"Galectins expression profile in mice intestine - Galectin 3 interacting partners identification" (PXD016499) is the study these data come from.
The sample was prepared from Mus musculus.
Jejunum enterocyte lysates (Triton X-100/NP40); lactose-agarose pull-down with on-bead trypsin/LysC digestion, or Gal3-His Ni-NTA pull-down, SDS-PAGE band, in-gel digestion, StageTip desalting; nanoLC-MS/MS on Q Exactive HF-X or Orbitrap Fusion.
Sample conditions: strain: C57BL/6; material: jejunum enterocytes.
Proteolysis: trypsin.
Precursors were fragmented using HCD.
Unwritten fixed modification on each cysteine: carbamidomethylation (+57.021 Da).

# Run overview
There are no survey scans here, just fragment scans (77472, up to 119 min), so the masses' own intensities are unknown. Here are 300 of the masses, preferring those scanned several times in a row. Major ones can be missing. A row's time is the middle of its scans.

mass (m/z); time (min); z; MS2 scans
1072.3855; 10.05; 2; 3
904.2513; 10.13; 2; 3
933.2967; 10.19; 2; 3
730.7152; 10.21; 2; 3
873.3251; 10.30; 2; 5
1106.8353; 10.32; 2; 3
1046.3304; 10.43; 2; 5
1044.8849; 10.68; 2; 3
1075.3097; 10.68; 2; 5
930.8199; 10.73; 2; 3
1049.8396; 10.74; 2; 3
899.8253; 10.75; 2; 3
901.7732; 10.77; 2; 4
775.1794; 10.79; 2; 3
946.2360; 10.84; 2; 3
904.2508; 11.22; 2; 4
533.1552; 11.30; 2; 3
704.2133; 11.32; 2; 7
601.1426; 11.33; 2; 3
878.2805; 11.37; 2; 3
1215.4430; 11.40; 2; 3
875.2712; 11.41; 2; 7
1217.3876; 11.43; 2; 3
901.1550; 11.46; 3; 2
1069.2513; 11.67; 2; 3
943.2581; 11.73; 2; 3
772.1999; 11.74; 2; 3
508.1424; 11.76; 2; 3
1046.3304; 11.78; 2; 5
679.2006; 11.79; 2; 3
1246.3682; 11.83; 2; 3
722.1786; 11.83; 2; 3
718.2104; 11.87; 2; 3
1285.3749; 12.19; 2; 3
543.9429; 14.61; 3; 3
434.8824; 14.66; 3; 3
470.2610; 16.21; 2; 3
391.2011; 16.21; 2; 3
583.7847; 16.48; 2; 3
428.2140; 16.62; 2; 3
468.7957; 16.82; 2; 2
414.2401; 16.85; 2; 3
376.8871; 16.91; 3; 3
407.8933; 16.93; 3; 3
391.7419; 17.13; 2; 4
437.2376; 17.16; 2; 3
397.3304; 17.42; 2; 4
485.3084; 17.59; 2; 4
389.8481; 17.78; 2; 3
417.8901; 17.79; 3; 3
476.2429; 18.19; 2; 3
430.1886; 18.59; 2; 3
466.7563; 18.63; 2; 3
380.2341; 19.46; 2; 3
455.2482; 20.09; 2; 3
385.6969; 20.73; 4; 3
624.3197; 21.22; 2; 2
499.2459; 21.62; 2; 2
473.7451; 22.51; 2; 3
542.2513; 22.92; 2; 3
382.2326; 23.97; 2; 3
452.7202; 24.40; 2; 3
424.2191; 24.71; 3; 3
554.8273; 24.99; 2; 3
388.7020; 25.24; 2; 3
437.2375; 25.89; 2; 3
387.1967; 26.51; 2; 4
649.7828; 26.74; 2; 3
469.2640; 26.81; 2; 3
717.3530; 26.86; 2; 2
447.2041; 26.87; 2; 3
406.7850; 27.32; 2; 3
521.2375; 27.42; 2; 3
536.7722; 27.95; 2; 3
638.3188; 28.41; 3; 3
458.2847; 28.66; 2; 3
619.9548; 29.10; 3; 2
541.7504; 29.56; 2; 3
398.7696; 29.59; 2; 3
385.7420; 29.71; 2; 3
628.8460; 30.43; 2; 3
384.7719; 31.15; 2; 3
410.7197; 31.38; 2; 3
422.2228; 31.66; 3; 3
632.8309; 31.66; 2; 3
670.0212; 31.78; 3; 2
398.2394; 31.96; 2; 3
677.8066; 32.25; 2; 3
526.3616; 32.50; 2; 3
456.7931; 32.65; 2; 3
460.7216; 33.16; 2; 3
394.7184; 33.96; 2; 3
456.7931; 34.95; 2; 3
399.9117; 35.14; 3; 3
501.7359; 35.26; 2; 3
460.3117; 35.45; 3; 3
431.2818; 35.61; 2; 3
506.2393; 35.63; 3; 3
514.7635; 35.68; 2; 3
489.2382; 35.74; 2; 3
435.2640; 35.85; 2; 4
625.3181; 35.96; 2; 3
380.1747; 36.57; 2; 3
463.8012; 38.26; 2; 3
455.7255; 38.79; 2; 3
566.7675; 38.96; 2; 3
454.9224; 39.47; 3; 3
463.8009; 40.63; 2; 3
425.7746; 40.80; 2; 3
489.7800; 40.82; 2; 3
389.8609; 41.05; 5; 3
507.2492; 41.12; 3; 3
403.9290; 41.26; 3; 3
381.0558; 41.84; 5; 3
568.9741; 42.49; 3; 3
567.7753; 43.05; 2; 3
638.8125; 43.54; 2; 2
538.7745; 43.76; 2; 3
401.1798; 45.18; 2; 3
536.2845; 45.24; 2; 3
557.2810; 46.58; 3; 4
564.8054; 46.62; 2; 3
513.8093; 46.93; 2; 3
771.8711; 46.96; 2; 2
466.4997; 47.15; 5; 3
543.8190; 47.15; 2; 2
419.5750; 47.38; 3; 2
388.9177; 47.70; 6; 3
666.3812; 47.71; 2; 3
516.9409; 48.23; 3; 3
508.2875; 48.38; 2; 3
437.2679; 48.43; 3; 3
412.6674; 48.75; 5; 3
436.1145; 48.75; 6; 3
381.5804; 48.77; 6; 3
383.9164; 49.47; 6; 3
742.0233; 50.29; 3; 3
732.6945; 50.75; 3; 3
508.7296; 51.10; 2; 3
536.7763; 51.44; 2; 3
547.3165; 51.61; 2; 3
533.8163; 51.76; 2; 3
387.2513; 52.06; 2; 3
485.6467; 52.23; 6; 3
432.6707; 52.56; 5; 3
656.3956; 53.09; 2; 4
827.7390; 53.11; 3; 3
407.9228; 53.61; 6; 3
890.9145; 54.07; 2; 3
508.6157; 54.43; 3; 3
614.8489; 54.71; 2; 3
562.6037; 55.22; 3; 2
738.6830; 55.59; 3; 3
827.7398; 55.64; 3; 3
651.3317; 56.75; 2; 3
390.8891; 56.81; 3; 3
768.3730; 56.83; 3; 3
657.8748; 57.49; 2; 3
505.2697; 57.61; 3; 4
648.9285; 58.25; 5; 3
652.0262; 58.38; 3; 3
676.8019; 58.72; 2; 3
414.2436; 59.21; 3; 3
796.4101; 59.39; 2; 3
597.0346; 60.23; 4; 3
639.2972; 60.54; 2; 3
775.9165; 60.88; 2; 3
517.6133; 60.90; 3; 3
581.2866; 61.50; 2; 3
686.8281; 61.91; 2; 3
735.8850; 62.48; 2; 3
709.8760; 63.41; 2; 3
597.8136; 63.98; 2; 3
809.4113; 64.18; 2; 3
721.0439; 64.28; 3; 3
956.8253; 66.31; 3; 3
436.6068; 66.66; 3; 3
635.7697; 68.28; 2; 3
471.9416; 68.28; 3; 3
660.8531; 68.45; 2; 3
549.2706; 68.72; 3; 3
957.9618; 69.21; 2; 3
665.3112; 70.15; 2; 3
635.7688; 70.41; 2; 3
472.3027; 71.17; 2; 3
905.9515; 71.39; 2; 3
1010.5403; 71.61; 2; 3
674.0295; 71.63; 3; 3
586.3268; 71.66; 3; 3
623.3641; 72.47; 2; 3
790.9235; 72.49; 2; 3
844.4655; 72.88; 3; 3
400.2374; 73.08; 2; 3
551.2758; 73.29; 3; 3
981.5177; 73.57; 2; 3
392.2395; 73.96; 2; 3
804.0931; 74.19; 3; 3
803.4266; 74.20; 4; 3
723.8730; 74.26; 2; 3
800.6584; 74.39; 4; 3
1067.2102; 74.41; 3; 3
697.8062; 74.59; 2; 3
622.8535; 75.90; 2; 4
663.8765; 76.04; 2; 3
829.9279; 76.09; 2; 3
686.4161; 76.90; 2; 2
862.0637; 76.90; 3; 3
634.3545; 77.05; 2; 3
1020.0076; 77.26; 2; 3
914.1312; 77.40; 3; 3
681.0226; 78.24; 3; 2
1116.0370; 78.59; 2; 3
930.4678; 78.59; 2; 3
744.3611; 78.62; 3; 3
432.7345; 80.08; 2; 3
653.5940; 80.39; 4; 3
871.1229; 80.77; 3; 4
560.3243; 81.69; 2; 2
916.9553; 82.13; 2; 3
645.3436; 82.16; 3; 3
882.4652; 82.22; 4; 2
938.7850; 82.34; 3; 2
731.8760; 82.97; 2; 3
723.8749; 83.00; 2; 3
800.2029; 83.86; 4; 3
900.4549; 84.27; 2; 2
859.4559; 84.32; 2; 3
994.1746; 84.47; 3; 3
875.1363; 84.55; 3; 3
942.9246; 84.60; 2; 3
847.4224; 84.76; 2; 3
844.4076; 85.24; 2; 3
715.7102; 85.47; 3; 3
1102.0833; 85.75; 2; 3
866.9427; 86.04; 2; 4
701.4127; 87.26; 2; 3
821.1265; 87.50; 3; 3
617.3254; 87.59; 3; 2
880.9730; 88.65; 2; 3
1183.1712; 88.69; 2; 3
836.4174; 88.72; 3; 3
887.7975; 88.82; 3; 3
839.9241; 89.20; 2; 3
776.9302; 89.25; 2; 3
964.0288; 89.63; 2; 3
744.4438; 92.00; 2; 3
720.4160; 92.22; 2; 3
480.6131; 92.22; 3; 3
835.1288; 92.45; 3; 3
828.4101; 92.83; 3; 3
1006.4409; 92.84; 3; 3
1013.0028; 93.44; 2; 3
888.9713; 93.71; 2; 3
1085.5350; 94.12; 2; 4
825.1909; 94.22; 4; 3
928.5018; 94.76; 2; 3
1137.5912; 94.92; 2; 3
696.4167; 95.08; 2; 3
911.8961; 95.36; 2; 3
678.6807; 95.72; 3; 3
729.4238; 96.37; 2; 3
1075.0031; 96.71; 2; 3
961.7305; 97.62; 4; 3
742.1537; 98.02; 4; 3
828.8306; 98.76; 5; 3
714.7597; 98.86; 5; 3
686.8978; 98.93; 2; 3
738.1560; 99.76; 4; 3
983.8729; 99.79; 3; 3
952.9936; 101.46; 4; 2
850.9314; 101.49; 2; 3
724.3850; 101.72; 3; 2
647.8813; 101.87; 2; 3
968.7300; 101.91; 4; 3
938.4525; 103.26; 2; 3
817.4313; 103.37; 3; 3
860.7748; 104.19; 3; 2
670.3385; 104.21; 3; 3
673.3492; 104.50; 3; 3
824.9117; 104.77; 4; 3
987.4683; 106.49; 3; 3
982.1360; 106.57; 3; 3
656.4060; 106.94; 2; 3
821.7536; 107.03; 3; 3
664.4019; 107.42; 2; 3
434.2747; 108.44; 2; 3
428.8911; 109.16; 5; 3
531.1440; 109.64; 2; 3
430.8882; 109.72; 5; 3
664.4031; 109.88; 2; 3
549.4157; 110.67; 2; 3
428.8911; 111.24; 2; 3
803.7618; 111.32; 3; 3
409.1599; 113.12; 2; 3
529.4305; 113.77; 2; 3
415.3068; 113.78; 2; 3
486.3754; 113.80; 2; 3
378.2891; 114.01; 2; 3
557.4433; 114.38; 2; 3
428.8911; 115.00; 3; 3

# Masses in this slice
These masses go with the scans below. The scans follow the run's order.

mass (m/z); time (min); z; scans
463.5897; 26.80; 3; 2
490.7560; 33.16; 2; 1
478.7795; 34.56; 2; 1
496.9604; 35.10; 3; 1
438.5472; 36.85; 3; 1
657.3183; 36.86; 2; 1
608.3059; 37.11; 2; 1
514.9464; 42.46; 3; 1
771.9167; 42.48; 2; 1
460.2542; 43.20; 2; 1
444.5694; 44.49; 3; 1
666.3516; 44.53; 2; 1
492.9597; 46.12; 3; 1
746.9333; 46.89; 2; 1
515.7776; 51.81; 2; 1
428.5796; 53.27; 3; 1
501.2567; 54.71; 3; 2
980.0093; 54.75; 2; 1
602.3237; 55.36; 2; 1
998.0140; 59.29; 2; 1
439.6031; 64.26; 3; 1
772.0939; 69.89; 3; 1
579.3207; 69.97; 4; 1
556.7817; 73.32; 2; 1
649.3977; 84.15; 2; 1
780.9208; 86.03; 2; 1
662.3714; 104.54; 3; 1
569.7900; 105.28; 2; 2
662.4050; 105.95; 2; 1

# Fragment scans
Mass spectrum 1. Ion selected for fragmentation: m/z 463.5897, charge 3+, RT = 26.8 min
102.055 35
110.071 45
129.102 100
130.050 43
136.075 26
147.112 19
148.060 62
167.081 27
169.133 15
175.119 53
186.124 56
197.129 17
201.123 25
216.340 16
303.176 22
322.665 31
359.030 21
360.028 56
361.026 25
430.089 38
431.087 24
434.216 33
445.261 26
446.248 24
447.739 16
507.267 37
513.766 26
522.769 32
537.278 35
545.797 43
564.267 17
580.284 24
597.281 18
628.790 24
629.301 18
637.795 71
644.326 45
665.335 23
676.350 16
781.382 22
What each peak is: 110.071 -> imm(H); 175.119 -> y1; 322.665 -> y5++; 447.739 -> y7++; 507.267 -> y4; 537.278 -> y9-NH3++; 545.797 -> y9++; 644.326 -> y5; 781.382 -> y6
Best match: (ac)-AGKPVLHHFNAR - 99%

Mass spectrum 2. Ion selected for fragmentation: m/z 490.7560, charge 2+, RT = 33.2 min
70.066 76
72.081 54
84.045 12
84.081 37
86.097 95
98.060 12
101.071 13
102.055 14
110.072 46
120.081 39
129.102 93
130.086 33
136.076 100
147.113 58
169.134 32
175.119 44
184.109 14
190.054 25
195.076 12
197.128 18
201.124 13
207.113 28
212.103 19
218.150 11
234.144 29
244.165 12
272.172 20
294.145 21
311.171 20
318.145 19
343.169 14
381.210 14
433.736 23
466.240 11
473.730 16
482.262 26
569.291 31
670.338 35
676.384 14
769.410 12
What each peak is: 70.066 -> imm(P); 72.081 -> imm(V); 84.081 -> imm(K-NH3); 120.081 -> imm(F); 129.102 -> y1-H2O; 130.086 -> y1-NH3; 147.113 -> y1; 169.134 -> int. PV-CO; 184.109 -> a2; 195.076 -> b2-NH3; 197.128 -> int. PV; 201.124 -> int. VT; 212.103 -> b2; 234.144 -> y2; 294.145 -> b3-NH3; 311.171 -> b3; 381.210 -> y3; 433.736 -> y8++; 482.262 -> y4; 569.291 -> y5; 670.338 -> y6; 769.410 -> y7
Best match: NPVTSTFSK - 99%

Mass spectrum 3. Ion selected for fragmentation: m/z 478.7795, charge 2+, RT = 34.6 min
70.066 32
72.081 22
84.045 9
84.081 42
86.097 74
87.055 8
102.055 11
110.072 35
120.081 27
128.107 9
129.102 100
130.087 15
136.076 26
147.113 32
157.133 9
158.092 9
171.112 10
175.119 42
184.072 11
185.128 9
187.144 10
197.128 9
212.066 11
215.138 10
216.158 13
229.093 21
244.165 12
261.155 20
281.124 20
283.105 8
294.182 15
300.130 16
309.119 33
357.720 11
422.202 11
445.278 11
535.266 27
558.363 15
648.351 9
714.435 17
What each peak is: 72.081 -> imm(V); 84.081 -> imm(K-NH3); 86.097 -> imm(L/I); 87.055 -> a1; 129.102 -> y1-H2O; 130.087 -> y1-NH3; 147.113 -> y1; 212.066 -> b2-NH3; 229.093 -> b2; 261.155 -> y2; 283.105 -> b3-NH3; 300.130 -> b3; 445.278 -> y4; 558.363 -> y5
Best match: NNAVIAINK - 99%

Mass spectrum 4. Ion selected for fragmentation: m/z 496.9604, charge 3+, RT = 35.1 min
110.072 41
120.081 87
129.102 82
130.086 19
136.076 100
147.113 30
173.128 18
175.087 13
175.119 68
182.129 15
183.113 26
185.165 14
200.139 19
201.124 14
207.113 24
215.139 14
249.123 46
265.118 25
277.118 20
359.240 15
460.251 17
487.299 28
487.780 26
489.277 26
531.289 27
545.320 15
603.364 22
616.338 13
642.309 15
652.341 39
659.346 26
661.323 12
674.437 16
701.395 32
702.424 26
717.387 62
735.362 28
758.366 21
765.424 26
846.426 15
What each peak is: 136.076 -> imm(Y); 175.119 -> y1; 460.251 -> y4; 531.289 -> y5; 603.364 -> b5; 659.346 -> y6; 674.437 -> a6; 702.424 -> b6
Best match: RYIGIVKQAGLDR - 99%

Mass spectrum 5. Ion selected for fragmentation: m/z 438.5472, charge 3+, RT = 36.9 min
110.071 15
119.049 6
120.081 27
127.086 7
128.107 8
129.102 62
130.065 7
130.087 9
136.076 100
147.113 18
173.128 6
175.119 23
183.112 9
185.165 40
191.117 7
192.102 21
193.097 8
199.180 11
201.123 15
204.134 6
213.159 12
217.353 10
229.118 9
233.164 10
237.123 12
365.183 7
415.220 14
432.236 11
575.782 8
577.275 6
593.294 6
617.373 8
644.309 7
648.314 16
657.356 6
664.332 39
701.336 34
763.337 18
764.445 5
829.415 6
What each peak is: 136.076 -> imm(Y); 175.119 -> y1; 237.123 -> a2; 415.220 -> y7++; 432.236 -> y3; 575.782 -> y10++; 644.309 -> y5; 701.336 -> y6; 829.415 -> y7
Best match: YTGYKGPDAWR - 99%

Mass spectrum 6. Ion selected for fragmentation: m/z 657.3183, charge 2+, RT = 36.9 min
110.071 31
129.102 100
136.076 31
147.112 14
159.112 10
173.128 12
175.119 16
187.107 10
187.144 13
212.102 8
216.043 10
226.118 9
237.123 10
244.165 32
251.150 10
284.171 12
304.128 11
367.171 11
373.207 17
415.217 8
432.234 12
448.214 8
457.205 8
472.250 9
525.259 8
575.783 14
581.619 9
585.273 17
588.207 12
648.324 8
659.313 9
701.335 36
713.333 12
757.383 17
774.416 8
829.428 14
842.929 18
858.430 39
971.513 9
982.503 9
The same neutral mass as scan 5, in a different charge state and at about the same time. Shared peaks include scan 5's y1, y3, y6, y7, y7++ and y10++.
What each peak is: 136.076 -> imm(Y); 175.119 -> y1; 237.123 -> a2; 304.128 -> b3-H2O; 415.217 -> y7++; 432.234 -> y3; 525.259 -> y9++; 575.783 -> y10++; 701.335 -> y6; 829.428 -> y7
Best match: YTGYKGPDAWR - 99%
Probably mixed in: TQHLSVETSYLQHESGR [z=3] - 367.171 -> b3; 448.214 -> y4; 585.273 -> y5; 713.333 -> y6

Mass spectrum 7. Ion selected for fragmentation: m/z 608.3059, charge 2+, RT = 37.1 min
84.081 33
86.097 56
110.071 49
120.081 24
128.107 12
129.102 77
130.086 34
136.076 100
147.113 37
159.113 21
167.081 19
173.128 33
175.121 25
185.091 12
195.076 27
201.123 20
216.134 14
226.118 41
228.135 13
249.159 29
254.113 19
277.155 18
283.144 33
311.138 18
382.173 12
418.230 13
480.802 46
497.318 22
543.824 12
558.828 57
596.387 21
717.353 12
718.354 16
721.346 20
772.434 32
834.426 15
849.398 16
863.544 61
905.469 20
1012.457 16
What each peak is: 84.081 -> imm(K-NH3); 86.097 -> imm(L/I); 120.081 -> imm(F); 136.076 -> imm(Y); 175.121 -> y1; 283.144 -> a2; 311.138 -> b2; 382.173 -> b3; 721.346 -> y6; 834.426 -> y7; 905.469 -> y8
Best match: YFALTDDSKR - 90%

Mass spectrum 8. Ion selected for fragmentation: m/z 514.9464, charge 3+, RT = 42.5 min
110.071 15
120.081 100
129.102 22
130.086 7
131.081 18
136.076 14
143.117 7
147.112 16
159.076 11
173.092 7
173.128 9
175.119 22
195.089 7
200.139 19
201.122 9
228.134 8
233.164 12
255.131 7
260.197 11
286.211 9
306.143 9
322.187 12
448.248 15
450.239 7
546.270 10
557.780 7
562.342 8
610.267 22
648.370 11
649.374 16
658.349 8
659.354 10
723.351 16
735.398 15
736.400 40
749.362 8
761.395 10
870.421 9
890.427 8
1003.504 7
What each peak is: 175.119 -> y1; 200.139 -> a2; 228.134 -> b2; 557.780 -> y9-NH3++; 658.349 -> y11++; 761.395 -> y6; 890.427 -> y7; 1003.504 -> y8
Best match: NLALQLEQESNKR - 90%

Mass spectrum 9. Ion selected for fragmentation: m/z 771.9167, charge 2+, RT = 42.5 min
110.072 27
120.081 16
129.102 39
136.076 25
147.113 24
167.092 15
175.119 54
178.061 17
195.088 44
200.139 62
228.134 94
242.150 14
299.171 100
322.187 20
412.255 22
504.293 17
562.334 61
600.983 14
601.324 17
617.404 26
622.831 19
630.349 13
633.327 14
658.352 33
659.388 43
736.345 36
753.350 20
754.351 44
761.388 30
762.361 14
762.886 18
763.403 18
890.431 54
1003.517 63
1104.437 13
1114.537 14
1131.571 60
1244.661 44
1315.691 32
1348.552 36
The same neutral mass as scan 8, in a different charge state and at about the same time. The peaks in common include that scan's b2, y1, y6, y7, y8 and y11++.
What each peak is: 175.119 -> y1; 200.139 -> a2; 228.134 -> b2; 242.150 -> int. LQ; 299.171 -> b3; 412.255 -> b4; 504.293 -> y4; 622.831 -> y10++; 633.327 -> y5; 658.352 -> y11++; 761.388 -> y6; 763.403 -> p-NH3++; 890.431 -> y7; 1003.517 -> y8; 1114.537 -> y9-NH3; 1131.571 -> y9; 1244.661 -> y10; 1315.691 -> y11
Best match: NLALQLEQESNKR - 99%

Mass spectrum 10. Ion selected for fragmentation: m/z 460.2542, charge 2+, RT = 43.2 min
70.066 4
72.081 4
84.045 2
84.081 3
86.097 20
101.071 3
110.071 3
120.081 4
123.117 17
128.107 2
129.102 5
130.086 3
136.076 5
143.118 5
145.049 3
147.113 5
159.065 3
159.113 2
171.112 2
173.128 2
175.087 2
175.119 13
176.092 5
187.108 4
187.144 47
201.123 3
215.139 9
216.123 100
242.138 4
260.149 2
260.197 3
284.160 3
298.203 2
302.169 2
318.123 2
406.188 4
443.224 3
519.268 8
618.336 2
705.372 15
What each peak is: 72.081 -> imm(V); 86.097 -> imm(L/I); 175.119 -> y1; 187.144 -> a2; 215.139 -> b2; 284.160 -> b3-H2O; 302.169 -> b3; 318.123 -> y2-NH3; 406.188 -> y3; 519.268 -> y4; 618.336 -> y5; 705.372 -> y6
Best match: TLSVLACR - 99%

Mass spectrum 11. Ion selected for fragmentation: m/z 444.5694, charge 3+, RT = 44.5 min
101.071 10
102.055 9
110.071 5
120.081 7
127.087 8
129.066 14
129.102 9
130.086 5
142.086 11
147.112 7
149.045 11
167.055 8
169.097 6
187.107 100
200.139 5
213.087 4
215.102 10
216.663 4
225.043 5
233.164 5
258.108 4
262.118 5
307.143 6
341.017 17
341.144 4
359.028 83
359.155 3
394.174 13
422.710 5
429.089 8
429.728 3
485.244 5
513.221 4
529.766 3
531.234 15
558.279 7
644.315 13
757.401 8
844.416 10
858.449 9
What each peak is: 102.055 -> imm(E); 120.081 -> imm(F); 233.164 -> a2; 422.710 -> y7++; 844.416 -> y7
Best match: IFNIPDEKEAR - 60%
Probably mixed in: DVGAETLLHSCK [z=3] - 147.112 -> y1; 215.102 -> b2; 307.143 -> y2; 394.174 -> y3; 531.234 -> y4; 644.315 -> y5; 757.401 -> y6; 858.449 -> y7

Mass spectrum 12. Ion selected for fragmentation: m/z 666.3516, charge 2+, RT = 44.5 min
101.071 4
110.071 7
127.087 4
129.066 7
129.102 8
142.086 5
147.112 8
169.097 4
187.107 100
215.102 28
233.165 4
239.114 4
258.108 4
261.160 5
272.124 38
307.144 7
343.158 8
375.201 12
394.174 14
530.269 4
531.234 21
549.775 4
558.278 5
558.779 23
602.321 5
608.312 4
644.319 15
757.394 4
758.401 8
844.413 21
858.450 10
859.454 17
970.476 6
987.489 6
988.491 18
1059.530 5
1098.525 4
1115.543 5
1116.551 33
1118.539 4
What each peak is: 233.165 -> a2; 261.160 -> b2; 375.201 -> b3; 844.413 -> y7
Best match: IFNIPDEKEAR - 90%
Probably mixed in: DVGAETLLHSCK [z=2] - 147.112 -> y1; 215.102 -> b2; 272.124 -> b3; 307.144 -> y2; 394.174 -> y3; 531.234 -> y4; 644.319 -> y5; 858.450 -> y7; 987.489 -> y8

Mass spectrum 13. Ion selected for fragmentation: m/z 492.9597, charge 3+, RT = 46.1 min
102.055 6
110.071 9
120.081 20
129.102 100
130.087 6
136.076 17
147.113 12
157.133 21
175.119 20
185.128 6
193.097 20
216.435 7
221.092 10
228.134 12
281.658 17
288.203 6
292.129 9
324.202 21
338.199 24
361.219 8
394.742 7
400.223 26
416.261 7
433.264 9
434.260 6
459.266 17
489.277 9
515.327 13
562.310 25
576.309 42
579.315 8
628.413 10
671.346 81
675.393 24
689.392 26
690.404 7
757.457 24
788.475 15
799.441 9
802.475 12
What each peak is: 102.055 -> imm(E); 110.071 -> imm(H); 175.119 -> y1; 281.658 -> b4++; 338.199 -> b5++; 361.219 -> y3; 394.742 -> b6++; 433.264 -> b3; 489.277 -> y4; 562.310 -> b4; 576.309 -> y5; 675.393 -> b5; 689.392 -> y6; 788.475 -> b6; 802.475 -> y7
Best match: (+26)-LRHEILLSQSVR - 80%

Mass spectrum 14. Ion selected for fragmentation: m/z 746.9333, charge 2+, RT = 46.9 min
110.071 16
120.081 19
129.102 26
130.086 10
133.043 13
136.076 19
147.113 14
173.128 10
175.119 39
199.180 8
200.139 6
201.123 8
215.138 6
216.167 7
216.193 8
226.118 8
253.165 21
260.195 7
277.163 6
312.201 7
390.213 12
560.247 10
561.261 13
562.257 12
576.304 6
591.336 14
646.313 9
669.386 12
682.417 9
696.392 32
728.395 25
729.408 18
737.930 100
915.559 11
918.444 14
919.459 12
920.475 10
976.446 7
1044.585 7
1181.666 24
What each peak is: 110.071 -> imm(H); 175.119 -> y1; 312.201 -> b2; 576.304 -> y5; 591.336 -> y10++; 669.386 -> y11++; 737.930 -> p-H2O++; 915.559 -> y8; 1044.585 -> y9; 1181.666 -> y10
Best match: (ac)-LRHEILLSQSVR - 80%

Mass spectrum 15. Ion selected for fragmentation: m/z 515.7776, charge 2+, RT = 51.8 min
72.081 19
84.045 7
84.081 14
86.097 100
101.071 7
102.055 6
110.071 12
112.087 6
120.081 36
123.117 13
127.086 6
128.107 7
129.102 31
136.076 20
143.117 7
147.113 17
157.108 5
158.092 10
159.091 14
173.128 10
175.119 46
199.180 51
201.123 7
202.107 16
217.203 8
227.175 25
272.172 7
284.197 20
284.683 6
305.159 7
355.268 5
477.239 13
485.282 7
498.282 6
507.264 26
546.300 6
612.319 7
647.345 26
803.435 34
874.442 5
What each peak is: 84.045 -> imm(E-H2O); 86.097 -> imm(L/I); 102.055 -> imm(E); 112.087 -> imm(R-NH3); 120.081 -> imm(F); 136.076 -> imm(Y); 157.108 -> y1-H2O; 158.092 -> y1-NH3; 175.119 -> y1; 305.159 -> y2-NH3; 507.264 -> p-NH3++; 546.300 -> b4; 874.442 -> y6
Best match: RFELYFR - 98%
Probably mixed in: ILGVGISTGGR [z=2] - 227.175 -> b2; 284.197 -> b3; 477.239 -> y5; 647.345 -> y7; 803.435 -> y9

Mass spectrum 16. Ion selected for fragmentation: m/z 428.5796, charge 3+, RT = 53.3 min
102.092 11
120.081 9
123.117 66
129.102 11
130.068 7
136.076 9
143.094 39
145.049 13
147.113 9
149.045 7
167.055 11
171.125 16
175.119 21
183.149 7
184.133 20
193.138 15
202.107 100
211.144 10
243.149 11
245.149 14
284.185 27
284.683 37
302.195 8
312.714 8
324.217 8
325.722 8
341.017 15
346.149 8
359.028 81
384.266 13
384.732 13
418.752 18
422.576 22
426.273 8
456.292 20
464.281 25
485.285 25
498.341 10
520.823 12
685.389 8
What each peak is: 175.119 -> y1; 384.266 -> y6++; 422.576 -> p-H2O+++; 464.281 -> y7++; 498.341 -> y4; 520.823 -> y8++
Best match: QDLCLRPLIR - 90%

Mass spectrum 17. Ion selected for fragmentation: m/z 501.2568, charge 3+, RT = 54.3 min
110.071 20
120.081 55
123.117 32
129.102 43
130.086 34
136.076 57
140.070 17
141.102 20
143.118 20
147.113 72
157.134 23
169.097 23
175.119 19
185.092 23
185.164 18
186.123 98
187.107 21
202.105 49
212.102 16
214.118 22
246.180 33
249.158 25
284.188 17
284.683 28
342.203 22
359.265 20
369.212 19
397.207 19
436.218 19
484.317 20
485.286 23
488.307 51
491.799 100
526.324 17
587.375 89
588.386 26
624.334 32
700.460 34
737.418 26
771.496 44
What each peak is: 110.071 -> imm(H); 120.081 -> imm(F); 129.102 -> y1-H2O; 130.086 -> y1-NH3; 147.113 -> y1; 186.123 -> a2; 214.118 -> b2; 436.218 -> y3
Best match: NVNVQNFHISW(ox)K - 30%

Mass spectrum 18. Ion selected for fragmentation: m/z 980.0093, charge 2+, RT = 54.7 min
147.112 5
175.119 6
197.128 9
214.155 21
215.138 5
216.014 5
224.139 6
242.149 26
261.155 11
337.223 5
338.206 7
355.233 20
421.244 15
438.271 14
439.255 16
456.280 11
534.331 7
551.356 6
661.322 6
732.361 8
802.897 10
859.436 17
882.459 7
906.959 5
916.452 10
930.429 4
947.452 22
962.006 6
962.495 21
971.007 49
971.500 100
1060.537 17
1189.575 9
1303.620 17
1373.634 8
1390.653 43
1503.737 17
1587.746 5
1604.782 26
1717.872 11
What each peak is: 147.112 -> y1; 197.128 -> int. LT-H2O; 214.155 -> a2; 215.138 -> int. LT; 224.139 -> b2-H2O; 242.149 -> b2; 261.155 -> y2; 337.223 -> b3-H2O; 338.206 -> b3-NH3; 355.233 -> b3; 438.271 -> b4-H2O; 439.255 -> b4-NH3; 456.280 -> b4; 551.356 -> b5-H2O; 661.322 -> y5; 732.361 -> y6; 802.897 -> y14++; 859.436 -> y15++; 882.459 -> b8-NH3; 906.959 -> b16++; 930.429 -> y8-NH3; 947.452 -> y8; 971.007 -> p-H2O++; 971.500 -> p-NH3++; 1060.537 -> y9; 1189.575 -> y10; 1303.620 -> y11; 1373.634 -> y12-NH3; 1390.653 -> y12; 1503.737 -> y13; 1587.746 -> y14-NH3; 1604.782 -> y14; 1717.872 -> y15
Best match: QLLTLSNELSQARDENK - 99%

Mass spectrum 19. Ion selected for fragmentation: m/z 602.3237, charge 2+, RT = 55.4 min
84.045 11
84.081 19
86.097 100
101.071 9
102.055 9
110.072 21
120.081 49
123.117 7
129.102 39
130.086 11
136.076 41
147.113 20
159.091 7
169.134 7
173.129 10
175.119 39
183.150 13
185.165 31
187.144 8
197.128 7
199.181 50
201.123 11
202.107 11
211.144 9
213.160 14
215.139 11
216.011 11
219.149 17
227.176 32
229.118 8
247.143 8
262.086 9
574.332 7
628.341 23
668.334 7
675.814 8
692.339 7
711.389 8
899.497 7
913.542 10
What each peak is: 84.045 -> imm(E-H2O); 86.097 -> imm(L/I); 102.055 -> imm(E); 175.119 -> y1; 185.165 -> a2; 213.160 -> b2; 628.341 -> y6-CH4SO; 692.339 -> y6
Best match: LVDALM(ox)GAEIR - 90%

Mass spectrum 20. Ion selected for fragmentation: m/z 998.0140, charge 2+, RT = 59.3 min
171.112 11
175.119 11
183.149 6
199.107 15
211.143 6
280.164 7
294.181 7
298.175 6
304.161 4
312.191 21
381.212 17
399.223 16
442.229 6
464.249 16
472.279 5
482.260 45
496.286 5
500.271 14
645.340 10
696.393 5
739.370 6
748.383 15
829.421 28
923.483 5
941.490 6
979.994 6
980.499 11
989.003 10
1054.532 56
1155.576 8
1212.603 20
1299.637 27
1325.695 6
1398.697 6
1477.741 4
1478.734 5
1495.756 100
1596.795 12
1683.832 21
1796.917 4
What each peak is: 171.112 -> a2; 175.119 -> y1; 183.149 -> int. PI-CO; 199.107 -> b2; 211.143 -> int. PI; 280.164 -> int. PIS-H2O; 294.181 -> b3-H2O; 298.175 -> int. PIS; 304.161 -> y2; 312.191 -> b3; 381.212 -> b4-H2O; 399.223 -> b4; 442.229 -> int. PVSGT; 472.279 -> a5; 482.260 -> b5-H2O; 500.271 -> b5; 645.340 -> y5; 696.393 -> b7; 739.370 -> y14-H2O++; 748.383 -> y14++; 829.421 -> y7; 923.483 -> b10-H2O; 941.490 -> b10; 989.003 -> p-H2O++; 1054.532 -> y9; 1155.576 -> y10; 1212.603 -> y11; 1299.637 -> y12; 1398.697 -> y13; 1477.741 -> y14-H2O; 1478.734 -> y14-NH3; 1495.756 -> y14; 1596.795 -> y15; 1683.832 -> y16; 1796.917 -> y17
Best match: TPISTPVSGTPQPSPMIER - 99%

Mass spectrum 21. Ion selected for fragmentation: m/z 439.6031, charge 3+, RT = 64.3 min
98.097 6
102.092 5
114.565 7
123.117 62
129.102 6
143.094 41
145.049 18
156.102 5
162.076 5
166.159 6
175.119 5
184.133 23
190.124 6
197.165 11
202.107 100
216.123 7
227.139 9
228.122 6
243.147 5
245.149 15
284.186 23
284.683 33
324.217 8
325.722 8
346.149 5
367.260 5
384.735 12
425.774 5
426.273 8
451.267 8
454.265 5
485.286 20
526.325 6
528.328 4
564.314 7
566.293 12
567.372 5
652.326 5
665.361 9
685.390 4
What each peak is: 175.119 -> y1; 426.273 -> b4; 451.267 -> y3; 566.293 -> y4; 665.361 -> y5
Best match: IKPSLIVDYLR - 90%

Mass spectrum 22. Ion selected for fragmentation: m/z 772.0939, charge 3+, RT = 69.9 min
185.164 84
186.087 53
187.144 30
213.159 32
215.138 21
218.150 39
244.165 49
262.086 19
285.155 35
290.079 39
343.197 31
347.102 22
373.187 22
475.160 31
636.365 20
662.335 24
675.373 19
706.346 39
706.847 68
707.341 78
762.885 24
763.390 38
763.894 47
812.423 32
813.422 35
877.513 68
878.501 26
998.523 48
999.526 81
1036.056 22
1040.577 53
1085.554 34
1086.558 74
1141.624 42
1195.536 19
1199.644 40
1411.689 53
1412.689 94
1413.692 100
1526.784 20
What each peak is: 244.165 -> y2; 877.513 -> b8-NH3; 1036.056 -> b19++
Best match: LRELPLTADALTFAEVSKDPK - 60%

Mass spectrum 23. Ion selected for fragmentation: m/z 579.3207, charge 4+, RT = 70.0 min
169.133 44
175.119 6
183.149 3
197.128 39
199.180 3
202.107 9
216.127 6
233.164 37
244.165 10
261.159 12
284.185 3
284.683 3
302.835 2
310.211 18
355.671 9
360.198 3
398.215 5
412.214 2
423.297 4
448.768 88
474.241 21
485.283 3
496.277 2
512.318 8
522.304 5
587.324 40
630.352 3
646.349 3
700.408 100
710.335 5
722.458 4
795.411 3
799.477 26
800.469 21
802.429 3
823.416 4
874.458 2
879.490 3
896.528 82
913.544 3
What each peak is: 244.165 -> y2; 496.277 -> b9-H2O++; 512.318 -> b4; 722.458 -> b6; 802.429 -> y7
Best match: LRELPLTADALTFAEVSKDPK - 90%

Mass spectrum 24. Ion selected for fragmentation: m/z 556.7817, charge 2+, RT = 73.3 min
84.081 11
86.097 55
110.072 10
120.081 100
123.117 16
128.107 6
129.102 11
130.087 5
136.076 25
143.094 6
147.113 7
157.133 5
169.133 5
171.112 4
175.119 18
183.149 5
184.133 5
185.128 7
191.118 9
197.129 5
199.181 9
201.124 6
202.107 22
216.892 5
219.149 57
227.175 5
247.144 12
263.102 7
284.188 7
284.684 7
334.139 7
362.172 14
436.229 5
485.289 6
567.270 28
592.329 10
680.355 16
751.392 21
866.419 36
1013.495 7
What each peak is: 86.097 -> imm(L/I); 120.081 -> imm(F); 157.133 -> int. AI-CO; 175.119 -> y1; 185.128 -> int. AI; 219.149 -> a2; 247.144 -> b2; 263.102 -> int. FD; 334.139 -> int. FDA; 362.172 -> b3; 436.229 -> y3; 567.270 -> y4; 680.355 -> y5; 751.392 -> y6; 866.419 -> y7; 1013.495 -> y8
Best match: VFDAIMNFR - 99%

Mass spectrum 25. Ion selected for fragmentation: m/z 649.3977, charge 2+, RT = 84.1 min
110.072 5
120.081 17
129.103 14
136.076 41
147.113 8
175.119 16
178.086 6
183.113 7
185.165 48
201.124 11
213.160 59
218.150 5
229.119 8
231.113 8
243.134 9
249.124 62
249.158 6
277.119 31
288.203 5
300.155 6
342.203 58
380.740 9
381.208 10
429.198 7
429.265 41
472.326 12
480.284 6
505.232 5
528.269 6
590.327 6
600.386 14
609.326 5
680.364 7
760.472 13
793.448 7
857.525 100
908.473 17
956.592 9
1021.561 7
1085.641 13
What each peak is: 136.076 -> imm(Y); 175.119 -> y1; 185.165 -> a2; 201.124 -> int. EV-CO; 213.160 -> b2; 229.119 -> int. EV; 243.134 -> int. LE; 288.203 -> y2; 342.203 -> b3; 380.740 -> y6++; 429.265 -> y7++; 760.472 -> y6; 857.525 -> y7; 956.592 -> y8; 1085.641 -> y9
Best match: VLEVPPIVYLR - 99%

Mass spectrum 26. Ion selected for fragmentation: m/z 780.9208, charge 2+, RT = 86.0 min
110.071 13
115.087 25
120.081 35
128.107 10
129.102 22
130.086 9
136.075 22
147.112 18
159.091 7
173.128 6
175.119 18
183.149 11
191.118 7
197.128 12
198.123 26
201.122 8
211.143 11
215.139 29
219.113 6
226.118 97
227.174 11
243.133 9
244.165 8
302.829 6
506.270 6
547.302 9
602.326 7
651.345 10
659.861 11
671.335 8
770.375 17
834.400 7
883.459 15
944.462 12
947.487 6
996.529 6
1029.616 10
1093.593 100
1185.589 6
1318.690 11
What each peak is: 129.102 -> y1-H2O; 130.086 -> y1-NH3; 136.075 -> imm(Y); 147.112 -> y1; 173.128 -> int. LS-CO; 183.149 -> int. LP-CO; 198.123 -> int. PQ-CO; 201.122 -> int. LS; 211.143 -> int. LP; 215.139 -> a2; 226.118 -> int. PQ; 227.174 -> int. LL; 243.133 -> b2; 547.302 -> y9++; 602.326 -> y10-H2O++; 651.345 -> y11-NH3++; 659.861 -> y11++; 770.375 -> y6; 883.459 -> y7; 996.529 -> y8; 1093.593 -> y9; 1318.690 -> y11
Best match: ELPQPLLSMEYLK - 99%

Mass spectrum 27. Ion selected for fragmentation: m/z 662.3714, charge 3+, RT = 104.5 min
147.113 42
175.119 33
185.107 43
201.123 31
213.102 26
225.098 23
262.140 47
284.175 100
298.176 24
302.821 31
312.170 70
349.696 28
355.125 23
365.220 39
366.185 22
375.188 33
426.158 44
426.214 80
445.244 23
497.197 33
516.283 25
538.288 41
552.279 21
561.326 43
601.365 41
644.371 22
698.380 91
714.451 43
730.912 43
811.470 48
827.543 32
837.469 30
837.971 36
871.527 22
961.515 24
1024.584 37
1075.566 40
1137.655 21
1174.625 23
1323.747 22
What each peak is: 147.113 -> y1; 201.123 -> int. SL; 225.098 -> int. HS; 262.140 -> y2; 284.175 -> a2; 312.170 -> b2; 349.696 -> y6++; 366.185 -> b6-H2O++; 375.188 -> b6++; 426.214 -> b3; 538.288 -> b9++; 561.326 -> y5; 644.371 -> b11++; 698.380 -> y6; 730.912 -> y13++; 811.470 -> y7; 837.469 -> y15++; 837.971 -> y15++ isotope; 961.515 -> b8; 1024.584 -> y9; 1075.566 -> b9; 1137.655 -> y10; 1174.625 -> b10; 1323.747 -> y12
Best match: (+26)-VWNVHSVLNVLHSLVDK - 80%

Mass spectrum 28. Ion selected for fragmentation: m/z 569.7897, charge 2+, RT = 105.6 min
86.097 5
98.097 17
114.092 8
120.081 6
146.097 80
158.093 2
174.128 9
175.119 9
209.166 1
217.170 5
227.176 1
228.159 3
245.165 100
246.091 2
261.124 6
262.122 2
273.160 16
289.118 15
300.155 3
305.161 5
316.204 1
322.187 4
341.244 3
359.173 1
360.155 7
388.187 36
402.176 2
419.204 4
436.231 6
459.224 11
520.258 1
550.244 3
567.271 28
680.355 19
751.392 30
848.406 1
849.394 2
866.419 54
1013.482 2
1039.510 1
Relative to scan 24, the neutral mass is about 26.02 Da heavier. The peaks in common include that scan's y1, y3, y4, y5, y6, y7 and y8. Shifted by that mass: that scan's b2 to 273.160, b3 to 388.187.
What each peak is: 86.097 -> imm(L/I); 98.097 -> a1; 120.081 -> imm(F); 158.093 -> y1-NH3; 175.119 -> y1; 245.165 -> a2; 246.091 -> int. MN; 273.160 -> b2; 300.155 -> int. DAI; 305.161 -> y2-NH3; 322.187 -> y2; 359.173 -> int. IMN; 388.187 -> b3; 419.204 -> y3-NH3; 436.231 -> y3; 459.224 -> b4; 550.244 -> y4-NH3; 567.271 -> y4; 680.355 -> y5; 751.392 -> y6; 848.406 -> y7-H2O; 849.394 -> y7-NH3; 866.419 -> y7; 1013.482 -> y8
Best match: (+26)-VFDAIMNFR - 80%

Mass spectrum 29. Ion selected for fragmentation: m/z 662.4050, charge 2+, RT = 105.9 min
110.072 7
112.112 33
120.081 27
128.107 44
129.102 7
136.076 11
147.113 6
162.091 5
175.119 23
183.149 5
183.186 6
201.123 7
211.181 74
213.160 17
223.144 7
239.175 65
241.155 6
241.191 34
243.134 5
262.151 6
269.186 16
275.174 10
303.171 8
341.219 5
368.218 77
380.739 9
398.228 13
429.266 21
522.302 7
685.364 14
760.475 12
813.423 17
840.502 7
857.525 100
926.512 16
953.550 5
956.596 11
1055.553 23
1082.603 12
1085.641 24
Against scan 25, this peptide measures about 26.01 Da heavier. Shared peaks include that scan's y1, y6, y6++, y7, y7++, y8 and y9. Shifted by that mass: scan 25's b2 to 239.175, b3 to 368.218.
What each peak is: 136.076 -> imm(Y); 175.119 -> y1; 211.181 -> a2; 213.160 -> int. IV; 239.175 -> b2; 243.134 -> int. LE; 368.218 -> b3; 380.739 -> y6++; 429.266 -> y7++; 760.475 -> y6; 840.502 -> y7-NH3; 857.525 -> y7; 956.596 -> y8; 1085.641 -> y9
Best match: (+26)-VLEVPPIVYLR - 80%

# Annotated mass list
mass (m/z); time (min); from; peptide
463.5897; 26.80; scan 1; (ac)-AGKPVLHHFNAR
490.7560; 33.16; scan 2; NPVTSTFSK
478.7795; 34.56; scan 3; NNAVIAINK
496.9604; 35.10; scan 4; RYIGIVKQAGLDR
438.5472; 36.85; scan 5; YTGYKGPDAWR
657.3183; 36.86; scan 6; YTGYKGPDAWR
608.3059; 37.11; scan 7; YFALTDDSKR
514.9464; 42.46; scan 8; NLALQLEQESNKR
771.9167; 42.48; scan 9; NLALQLEQESNKR
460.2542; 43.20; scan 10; TLSVLACR
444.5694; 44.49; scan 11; IFNIPDEKEAR (uncertain)
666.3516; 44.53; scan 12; IFNIPDEKEAR
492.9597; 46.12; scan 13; (+26)-LRHEILLSQSVR (uncertain)
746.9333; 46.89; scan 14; (ac)-LRHEILLSQSVR (uncertain)
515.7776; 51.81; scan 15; RFELYFR
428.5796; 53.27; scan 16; QDLCLRPLIR
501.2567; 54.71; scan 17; NVNVQNFHISW(ox)K (only a guess)
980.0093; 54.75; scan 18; QLLTLSNELSQARDENK
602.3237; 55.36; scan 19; LVDALM(ox)GAEIR
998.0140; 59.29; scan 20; TPISTPVSGTPQPSPMIER
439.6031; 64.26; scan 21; IKPSLIVDYLR
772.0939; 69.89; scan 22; LRELPLTADALTFAEVSKDPK (uncertain)
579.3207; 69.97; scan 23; LRELPLTADALTFAEVSKDPK
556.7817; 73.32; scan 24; VFDAIMNFR
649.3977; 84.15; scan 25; VLEVPPIVYLR
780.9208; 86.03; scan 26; ELPQPLLSMEYLK
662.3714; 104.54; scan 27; (+26)-VWNVHSVLNVLHSLVDK (uncertain)
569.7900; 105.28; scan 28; (+26)-VFDAIMNFR (uncertain)
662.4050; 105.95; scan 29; (+26)-VLEVPPIVYLR (uncertain)